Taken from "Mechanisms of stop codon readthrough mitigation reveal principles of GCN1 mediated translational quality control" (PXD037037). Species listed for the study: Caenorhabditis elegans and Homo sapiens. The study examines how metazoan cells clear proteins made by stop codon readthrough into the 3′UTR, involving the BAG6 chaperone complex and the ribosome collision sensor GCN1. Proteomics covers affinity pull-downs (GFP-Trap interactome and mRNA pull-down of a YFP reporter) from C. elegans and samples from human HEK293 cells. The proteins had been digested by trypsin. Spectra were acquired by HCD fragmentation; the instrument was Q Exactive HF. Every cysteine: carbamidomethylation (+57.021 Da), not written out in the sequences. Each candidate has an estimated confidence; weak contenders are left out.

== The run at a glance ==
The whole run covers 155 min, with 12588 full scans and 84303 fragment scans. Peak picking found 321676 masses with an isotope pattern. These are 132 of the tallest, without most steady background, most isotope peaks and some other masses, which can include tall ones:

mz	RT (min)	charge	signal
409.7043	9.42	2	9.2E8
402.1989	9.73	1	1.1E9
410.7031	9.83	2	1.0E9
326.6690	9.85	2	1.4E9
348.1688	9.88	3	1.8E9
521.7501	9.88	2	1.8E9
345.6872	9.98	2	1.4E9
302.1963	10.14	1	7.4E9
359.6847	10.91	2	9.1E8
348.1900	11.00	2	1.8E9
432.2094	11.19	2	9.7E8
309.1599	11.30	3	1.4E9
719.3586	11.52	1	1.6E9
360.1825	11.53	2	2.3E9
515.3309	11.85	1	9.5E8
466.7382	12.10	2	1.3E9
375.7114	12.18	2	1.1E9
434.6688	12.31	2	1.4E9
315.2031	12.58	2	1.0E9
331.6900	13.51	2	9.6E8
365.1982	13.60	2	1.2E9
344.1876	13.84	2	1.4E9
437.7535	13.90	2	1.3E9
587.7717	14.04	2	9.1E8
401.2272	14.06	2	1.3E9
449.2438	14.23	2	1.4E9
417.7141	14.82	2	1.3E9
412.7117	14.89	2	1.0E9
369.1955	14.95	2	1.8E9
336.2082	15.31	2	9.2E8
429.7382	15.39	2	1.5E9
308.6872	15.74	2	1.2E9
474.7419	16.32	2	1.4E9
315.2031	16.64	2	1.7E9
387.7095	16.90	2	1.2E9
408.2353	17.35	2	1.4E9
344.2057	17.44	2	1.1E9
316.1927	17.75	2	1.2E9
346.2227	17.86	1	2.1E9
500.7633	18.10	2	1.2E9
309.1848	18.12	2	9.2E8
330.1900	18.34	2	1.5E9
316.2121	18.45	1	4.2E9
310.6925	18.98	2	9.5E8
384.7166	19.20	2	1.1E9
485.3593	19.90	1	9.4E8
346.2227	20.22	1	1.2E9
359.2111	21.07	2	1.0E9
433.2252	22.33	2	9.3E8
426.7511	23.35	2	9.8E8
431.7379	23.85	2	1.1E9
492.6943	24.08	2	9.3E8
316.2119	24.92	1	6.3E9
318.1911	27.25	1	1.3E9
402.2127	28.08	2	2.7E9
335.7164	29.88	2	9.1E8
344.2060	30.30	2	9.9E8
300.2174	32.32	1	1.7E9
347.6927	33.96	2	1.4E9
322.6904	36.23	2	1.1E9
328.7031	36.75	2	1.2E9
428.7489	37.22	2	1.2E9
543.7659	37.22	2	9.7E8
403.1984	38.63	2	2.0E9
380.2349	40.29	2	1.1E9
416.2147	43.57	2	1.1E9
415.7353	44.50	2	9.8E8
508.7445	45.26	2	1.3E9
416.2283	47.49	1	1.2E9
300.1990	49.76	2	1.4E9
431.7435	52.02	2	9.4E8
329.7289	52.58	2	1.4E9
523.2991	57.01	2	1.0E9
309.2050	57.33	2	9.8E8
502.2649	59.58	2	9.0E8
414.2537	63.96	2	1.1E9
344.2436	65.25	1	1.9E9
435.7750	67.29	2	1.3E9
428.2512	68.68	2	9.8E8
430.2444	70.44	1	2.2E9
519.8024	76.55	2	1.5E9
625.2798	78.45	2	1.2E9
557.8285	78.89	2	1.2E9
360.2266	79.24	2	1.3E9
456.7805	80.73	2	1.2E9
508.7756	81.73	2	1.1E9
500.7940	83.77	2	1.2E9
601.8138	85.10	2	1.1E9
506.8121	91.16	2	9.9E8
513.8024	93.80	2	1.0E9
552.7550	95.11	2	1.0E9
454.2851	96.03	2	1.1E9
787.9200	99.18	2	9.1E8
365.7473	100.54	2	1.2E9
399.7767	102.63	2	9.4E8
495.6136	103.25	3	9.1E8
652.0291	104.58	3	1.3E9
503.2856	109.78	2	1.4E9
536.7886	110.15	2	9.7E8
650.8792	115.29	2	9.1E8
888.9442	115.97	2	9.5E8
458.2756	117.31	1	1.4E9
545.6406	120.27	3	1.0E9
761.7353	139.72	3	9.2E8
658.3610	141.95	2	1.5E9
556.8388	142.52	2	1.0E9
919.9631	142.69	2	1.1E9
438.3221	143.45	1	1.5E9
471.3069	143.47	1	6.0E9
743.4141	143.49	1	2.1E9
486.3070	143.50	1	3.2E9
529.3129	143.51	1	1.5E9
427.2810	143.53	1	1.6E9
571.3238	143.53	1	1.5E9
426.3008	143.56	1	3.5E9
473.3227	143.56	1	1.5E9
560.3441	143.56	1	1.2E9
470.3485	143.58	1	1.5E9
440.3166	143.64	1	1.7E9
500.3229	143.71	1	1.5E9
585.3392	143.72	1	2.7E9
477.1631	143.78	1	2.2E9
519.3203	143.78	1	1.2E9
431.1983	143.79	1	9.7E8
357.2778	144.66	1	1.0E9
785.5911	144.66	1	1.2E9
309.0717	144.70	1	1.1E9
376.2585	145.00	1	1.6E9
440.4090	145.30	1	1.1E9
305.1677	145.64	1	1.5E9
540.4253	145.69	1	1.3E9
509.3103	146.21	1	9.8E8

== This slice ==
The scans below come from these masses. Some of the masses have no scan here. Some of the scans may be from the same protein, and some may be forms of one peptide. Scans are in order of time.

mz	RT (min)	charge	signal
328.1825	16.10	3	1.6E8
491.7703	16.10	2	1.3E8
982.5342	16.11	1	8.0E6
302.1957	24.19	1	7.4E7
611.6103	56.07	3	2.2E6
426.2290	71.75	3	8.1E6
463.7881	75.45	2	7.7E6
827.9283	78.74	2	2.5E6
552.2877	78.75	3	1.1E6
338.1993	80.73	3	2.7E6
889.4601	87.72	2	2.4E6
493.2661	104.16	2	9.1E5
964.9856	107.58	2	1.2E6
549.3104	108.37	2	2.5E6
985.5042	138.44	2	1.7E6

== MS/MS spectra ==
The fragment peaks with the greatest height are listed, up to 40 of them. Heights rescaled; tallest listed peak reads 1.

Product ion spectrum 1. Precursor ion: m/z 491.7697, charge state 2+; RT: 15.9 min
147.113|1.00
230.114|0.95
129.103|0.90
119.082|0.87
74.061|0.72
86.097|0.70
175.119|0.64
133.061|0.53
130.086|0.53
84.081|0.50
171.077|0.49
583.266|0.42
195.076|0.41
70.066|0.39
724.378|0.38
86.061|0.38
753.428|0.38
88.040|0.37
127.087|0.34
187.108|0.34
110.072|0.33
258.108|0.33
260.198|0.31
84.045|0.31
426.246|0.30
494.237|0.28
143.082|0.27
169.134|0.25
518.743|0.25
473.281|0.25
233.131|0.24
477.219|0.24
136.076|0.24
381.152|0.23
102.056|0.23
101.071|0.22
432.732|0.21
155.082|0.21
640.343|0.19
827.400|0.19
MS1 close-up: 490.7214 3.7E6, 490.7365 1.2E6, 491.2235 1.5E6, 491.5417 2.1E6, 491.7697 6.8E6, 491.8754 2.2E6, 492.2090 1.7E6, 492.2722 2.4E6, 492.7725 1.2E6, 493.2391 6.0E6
Putative IDs: {"TQINHEIK": "very strong"}
Protein: Nematode cuticle collagen N-terminal domain-containing protein (col-133, Q9XUE9)
Marked peaks: a1 74.061; immonium E-H2O 84.045; immonium K-NH3 84.081; immonium L/I 86.097; immonium Q 101.071; immonium E 102.056; immonium H 110.072; y1-H2O 129.103; y1-NH3 130.086; y1 147.113; b2 230.114; y2 260.198; internal NHE 381.152; y7-NH3²⁺ 432.732; internal INHE 494.237; y5 640.343; y6 753.428

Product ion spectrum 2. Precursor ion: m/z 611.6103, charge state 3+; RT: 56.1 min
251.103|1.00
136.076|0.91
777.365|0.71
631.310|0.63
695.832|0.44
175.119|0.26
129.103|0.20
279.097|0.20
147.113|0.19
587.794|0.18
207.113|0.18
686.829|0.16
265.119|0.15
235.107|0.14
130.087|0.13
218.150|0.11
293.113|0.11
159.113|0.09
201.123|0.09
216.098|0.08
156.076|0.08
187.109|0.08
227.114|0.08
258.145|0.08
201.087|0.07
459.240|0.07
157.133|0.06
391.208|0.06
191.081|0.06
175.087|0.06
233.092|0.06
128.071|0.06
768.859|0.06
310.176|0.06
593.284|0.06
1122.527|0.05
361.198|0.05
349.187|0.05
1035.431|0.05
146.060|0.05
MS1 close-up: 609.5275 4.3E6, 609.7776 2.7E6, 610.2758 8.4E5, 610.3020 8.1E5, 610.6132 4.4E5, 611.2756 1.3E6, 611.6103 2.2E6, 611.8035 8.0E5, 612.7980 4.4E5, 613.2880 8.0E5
Putative IDs: {"DYYESGAEQEESLRR selected as M+1": "strong"}
Protein: FMN hydroxy acid dehydrogenase domain-containing protein (CELE_F41E6.5, B1GRK5)
Marked peaks: immonium Y 136.076; y1 175.119; internal AE 201.087; internal SL 201.123; internal SGA 216.098; a2 251.103; internal YE-CO 265.119; b2 279.097; internal YE 293.113; y7²⁺ 459.240; y10²⁺ 587.794; y11²⁺ 631.310; y12-H2O²⁺ 686.829; y12²⁺ 695.832; y13²⁺ 777.365

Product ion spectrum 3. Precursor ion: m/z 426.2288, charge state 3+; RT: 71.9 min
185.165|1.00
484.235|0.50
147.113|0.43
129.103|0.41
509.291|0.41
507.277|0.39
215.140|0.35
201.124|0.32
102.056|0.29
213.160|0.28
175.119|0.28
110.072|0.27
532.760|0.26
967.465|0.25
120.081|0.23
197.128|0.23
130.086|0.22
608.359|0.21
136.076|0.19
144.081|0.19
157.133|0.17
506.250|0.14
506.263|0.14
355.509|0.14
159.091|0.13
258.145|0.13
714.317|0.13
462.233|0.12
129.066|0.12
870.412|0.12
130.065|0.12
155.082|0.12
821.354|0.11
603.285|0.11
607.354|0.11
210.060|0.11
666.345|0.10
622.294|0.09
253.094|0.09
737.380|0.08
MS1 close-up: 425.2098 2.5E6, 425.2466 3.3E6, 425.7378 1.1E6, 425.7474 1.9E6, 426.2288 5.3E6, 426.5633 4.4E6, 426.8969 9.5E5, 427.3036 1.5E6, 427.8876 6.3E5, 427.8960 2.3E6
Putative IDs: {"IVPPGVHDWEK": "very strong"}
Protein: Ubiquinone biosynthesis O-methyltransferase, mitochondrial (coq-3, O18235)
Marked peaks: immonium E 102.056; immonium H 110.072; y1-H2O 129.103; y1-NH3 130.086; y1 147.113; internal PG 155.082; immonium W 159.091; a2 185.165; internal VP 197.128; b2 213.160; internal HD 253.094; y2-H2O 258.145; y9³⁺ 355.509; y3 462.233; y8²⁺ 484.235; y9²⁺ 532.760; internal PPGVHD 603.285; y5 714.317; y7 870.412; y8 967.465

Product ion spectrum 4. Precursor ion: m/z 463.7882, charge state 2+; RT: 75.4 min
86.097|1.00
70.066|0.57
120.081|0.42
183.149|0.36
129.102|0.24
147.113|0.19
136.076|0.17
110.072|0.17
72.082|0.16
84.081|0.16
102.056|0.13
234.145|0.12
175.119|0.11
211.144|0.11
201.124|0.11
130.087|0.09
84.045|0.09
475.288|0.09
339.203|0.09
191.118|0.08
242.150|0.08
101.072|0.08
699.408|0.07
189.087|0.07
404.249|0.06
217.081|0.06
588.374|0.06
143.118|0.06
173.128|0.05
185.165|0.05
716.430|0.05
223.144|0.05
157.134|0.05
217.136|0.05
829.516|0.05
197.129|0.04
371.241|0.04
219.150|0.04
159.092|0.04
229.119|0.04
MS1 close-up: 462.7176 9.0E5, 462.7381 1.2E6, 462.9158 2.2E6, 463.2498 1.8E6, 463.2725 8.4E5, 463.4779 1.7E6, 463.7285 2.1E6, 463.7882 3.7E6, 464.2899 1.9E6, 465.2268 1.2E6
Putative IDs: {"PLQIAGISK": "very strong"}
Protein: Ubiquinone biosynthesis O-methyltransferase, mitochondrial (coq-3, O18235)
Marked peaks: immonium P 70.066; immonium Q-NH3 84.045; immonium K-NH3 84.081; immonium L/I 86.097; immonium Q 101.072; y1-H2O 129.102; y1-NH3 130.087; y1 147.113; internal IS-CO 173.128; a2 183.149; internal IS 201.124; b2 211.144; y2 234.145; internal LQ 242.150; b3 339.203; y4 404.249; y5 475.288; y6 588.374; y7-NH3 699.408; y7 716.430; y8 829.516

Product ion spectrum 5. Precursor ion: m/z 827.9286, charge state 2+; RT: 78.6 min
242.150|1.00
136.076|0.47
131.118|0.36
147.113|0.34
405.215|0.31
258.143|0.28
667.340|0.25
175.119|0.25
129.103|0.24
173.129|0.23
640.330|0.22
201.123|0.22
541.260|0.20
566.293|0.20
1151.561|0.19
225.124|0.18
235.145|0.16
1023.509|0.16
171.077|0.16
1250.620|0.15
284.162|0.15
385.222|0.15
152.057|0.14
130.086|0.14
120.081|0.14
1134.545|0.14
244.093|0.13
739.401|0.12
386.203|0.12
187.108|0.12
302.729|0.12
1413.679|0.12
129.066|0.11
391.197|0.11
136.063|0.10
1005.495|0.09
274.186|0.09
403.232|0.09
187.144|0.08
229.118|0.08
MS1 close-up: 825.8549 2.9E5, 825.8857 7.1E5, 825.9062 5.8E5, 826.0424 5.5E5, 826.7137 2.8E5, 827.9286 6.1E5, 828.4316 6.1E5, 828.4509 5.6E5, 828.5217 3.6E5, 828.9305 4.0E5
Putative IDs: {"LQYVQDQITYQQK": "very strong"}
Protein: Kinesin-like protein klp-12 (klp-12, G5EGS3)
Marked peaks: y1-H2O 129.103; y1-NH3 130.086; immonium Y 136.076; y1 147.113; b2-NH3 225.124; b2 242.150; internal QD 244.093; y2-NH3 258.143; y3-H2O 385.222; y3-NH3 386.203; internal QYV 391.197; y3 403.232; b3 405.215; y4 566.293; y5 667.340; y8-H2O 1005.495; y8 1023.509; y9-NH3 1134.545; y9 1151.561; y10 1250.620; y11 1413.679

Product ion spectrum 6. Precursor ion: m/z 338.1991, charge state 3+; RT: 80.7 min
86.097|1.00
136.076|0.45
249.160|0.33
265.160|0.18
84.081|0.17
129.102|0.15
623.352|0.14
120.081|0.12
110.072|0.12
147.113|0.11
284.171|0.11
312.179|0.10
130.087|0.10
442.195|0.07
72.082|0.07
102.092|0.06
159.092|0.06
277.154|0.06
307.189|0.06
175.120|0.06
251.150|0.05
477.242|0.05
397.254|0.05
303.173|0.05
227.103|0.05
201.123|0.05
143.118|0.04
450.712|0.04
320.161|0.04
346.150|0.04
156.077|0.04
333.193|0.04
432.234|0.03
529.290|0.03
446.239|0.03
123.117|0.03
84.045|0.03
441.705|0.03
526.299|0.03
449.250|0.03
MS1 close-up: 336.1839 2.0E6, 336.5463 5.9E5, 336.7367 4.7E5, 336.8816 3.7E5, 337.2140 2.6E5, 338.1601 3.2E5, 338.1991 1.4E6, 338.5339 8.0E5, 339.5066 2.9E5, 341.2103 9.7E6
Putative IDs: {"LYIPEIHK": "very strong"}
Protein: Integrator complex subunit 7 (ints-7, G5EDW9)
Marked peaks: immonium E-H2O 84.045; immonium K-NH3 84.081; immonium L/I 86.097; immonium H 110.072; y1-H2O 129.102; y1-NH3 130.087; immonium Y 136.076; y1 147.113; internal PE 227.103; a2 249.160; internal IH 251.150; b2 277.154; y2 284.171; y5-H2O²⁺ 303.173; y5²⁺ 312.179; y3 397.254; internal PEIH 477.242; y4 526.299; y5 623.352

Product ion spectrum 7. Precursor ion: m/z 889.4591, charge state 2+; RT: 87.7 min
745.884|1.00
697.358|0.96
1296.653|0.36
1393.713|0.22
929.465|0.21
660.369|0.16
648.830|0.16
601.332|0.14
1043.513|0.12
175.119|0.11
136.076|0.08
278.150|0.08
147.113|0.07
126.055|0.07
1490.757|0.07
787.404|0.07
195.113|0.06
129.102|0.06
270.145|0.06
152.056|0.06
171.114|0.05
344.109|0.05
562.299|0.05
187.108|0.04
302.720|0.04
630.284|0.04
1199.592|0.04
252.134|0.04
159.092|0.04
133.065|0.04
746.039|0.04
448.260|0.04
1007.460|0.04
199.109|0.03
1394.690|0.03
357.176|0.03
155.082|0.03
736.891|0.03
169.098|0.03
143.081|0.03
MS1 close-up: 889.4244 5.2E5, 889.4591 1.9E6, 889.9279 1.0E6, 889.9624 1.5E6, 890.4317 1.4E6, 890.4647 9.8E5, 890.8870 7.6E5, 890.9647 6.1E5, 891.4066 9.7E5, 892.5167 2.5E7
Putative IDs: {"VSTPPPGVNPGDGSELVR": "very strong"}
Protein: Tensin homolog (tns-1, H2L045)
Marked peaks: internal PG 155.082; b2-H2O 169.098; internal TP-CO 171.114; y1 175.119; b2 187.108; internal PP 195.113; internal TP 199.109; internal PPG 252.134; b3-H2O 270.145; internal PPPGVN 562.299; y13²⁺ 648.830; y6 660.369; y14²⁺ 697.358; y15²⁺ 745.884; y16-H2O²⁺ 787.404; y9 929.465; y10 1043.513; y12 1199.592; y13 1296.653; y14 1393.713; y15 1490.757

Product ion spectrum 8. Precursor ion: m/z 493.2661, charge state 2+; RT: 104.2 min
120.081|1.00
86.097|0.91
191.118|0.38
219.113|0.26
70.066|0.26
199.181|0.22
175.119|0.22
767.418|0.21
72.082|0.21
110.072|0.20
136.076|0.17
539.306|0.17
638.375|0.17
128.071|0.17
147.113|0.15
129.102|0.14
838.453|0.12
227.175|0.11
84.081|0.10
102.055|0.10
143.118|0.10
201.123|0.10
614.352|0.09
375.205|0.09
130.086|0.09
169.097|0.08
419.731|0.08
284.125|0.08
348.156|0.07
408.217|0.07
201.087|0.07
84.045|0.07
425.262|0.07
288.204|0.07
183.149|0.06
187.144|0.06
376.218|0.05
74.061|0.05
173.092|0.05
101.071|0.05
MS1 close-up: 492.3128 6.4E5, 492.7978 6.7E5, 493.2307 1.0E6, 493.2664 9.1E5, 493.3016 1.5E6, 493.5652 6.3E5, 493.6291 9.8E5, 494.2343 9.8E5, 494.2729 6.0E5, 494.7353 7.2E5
Putative IDs: {"FAEVNHIR": "very strong"}
Protein: Nematode cuticle collagen N-terminal domain-containing protein (col-133, Q9XUE9)
Marked peaks: immonium V 72.082; immonium E-H2O 84.045; immonium L/I 86.097; immonium E 102.055; immonium H 110.072; immonium F 120.081; internal AE-CO 173.092; y1 175.119; a2 191.118; internal AE 201.087; b2 219.113; y2 288.204; b3 348.156; y6-H2O²⁺ 375.205; y7²⁺ 419.731; y3 425.262; y4 539.306; y5 638.375; y6 767.418; y7 838.453

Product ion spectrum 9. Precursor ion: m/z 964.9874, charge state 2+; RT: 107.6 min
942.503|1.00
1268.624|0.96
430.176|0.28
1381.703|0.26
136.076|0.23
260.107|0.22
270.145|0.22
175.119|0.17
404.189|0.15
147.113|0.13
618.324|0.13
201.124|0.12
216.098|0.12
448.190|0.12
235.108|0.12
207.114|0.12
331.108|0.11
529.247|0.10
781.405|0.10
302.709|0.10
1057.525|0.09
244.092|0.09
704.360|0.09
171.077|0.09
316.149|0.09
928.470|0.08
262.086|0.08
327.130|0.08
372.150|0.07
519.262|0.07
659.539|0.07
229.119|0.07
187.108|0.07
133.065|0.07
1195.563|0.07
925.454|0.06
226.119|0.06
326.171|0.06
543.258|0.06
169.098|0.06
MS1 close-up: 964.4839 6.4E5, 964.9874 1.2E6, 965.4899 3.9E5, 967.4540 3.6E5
Putative IDs: {"VCTSVLPNDPQVTIGGDR selected as M+1": "very strong"}
Protein: Kinesin-like protein klp-12 (klp-12, G5EGS3)
Marked peaks: internal SV-H2O 169.098; y1 175.119; internal SV 187.108; internal VT 201.124; internal PQ 226.119; b2 260.107; internal CT 262.086; internal PND 327.130; y4 404.189; b4-H2O 430.176; b4 448.190; b5-H2O 529.247; y6 618.324; y9 942.503; y10 1057.525; y12 1268.624; y13 1381.703

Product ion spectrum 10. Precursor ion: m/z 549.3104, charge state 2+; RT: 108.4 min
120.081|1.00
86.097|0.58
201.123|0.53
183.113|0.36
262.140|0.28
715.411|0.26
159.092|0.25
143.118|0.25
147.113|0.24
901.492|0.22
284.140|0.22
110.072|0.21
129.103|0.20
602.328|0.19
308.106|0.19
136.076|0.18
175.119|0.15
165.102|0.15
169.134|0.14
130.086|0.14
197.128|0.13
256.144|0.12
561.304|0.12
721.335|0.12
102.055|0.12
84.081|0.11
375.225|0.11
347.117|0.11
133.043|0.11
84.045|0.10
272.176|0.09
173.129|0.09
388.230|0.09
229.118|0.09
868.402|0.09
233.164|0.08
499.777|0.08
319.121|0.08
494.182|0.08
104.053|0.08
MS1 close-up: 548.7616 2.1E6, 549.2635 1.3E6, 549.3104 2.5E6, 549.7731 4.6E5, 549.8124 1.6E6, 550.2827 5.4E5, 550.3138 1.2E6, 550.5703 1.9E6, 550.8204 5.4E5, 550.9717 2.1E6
Putative IDs: {"VPWIVDNVR": "very strong"}
Protein: Ubiquinone biosynthesis O-methyltransferase, mitochondrial (coq-3, O18235)
Marked peaks: immonium L/I 86.097; immonium W 159.092; a2 169.134; y1 175.119; b2 197.128; y3 388.230; y8²⁺ 499.777; y5 602.328; y6 715.411; y7 901.492

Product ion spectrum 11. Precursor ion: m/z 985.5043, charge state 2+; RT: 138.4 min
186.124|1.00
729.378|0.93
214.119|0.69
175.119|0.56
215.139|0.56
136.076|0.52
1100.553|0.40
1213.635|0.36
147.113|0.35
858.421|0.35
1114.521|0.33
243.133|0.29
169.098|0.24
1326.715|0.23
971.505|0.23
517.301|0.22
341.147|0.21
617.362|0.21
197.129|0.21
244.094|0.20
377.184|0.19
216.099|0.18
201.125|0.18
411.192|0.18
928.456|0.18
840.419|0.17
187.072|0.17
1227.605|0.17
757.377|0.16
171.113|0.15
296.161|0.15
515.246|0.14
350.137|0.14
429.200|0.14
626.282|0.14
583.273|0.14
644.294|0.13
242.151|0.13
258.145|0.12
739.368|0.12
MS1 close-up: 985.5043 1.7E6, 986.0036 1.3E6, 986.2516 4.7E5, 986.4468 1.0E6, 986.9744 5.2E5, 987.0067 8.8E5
Putative IDs: {"EIADSQLLEIEPDQLEK": "very strong"}
Protein: Integrator complex subunit 7 (ints-7, G5EDW9)
Marked peaks: y1 147.113; internal AD 187.072; a2 215.139; internal SQ 216.099; internal QL 242.151; b2 243.133; internal DQ 244.094; y2-H2O 258.145; b3-H2O 296.161; internal PDQ 341.147; b4-H2O 411.192; b4 429.200; y4 517.301; internal PDQLE 583.273; b6-H2O 626.282; b6 644.294; y6 729.378; b7-H2O 739.368; b7 757.377; y7-H2O 840.419; y7 858.421; y8 971.505; y9 1100.553; y10 1213.635; y11 1326.715

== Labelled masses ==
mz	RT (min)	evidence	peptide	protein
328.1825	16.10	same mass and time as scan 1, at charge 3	TQINHEIK	col-133
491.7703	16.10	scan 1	TQINHEIK	col-133
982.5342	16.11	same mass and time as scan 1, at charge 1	TQINHEIK	col-133
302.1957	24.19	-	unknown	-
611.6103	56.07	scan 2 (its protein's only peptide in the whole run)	DYYESGAEQEESLRR selected as M+1	FMN hydroxy acid dehydrogenase domain-containing protein (B1GRK5) (rests on one peptide)
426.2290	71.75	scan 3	IVPPGVHDWEK	coq-3
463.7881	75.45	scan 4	PLQIAGISK	coq-3
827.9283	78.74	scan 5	LQYVQDQITYQQK	klp-12
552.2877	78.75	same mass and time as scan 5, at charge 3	LQYVQDQITYQQK	klp-12
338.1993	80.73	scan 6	LYIPEIHK	ints-7
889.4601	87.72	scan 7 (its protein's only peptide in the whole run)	VSTPPPGVNPGDGSELVR	tns-1 (rests on one peptide)
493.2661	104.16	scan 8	FAEVNHIR	col-133
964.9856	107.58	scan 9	VCTSVLPNDPQVTIGGDR selected as M+1	klp-12
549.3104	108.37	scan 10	VPWIVDNVR	coq-3
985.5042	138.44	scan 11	EIADSQLLEIEPDQLEK	ints-7

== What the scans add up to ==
- Scans 1 and 8: 2 peptides of Nematode cuticle collagen N-terminal domain-containing protein (col-133, Q9XUE9). These scans cover residues 44-51 and 61-68 of its 304 residues.
- Scans 3, 4 and 10: 3 peptides of Ubiquinone biosynthesis O-methyltransferase, mitochondrial (coq-3, O18235). These scans cover residues 61-69, 121-129 and 208-218 of its 268 residues.
- Scans 5 and 9: 2 peptides of Kinesin-like protein klp-12 (klp-12, G5EGS3). These scans cover residues 26-43 and 912-924 of its 1605 residues.
- Scans 6 and 11: 2 peptides of Integrator complex subunit 7 (ints-7, G5EDW9). These scans cover residues 443-450 and 539-555 of its 910 residues.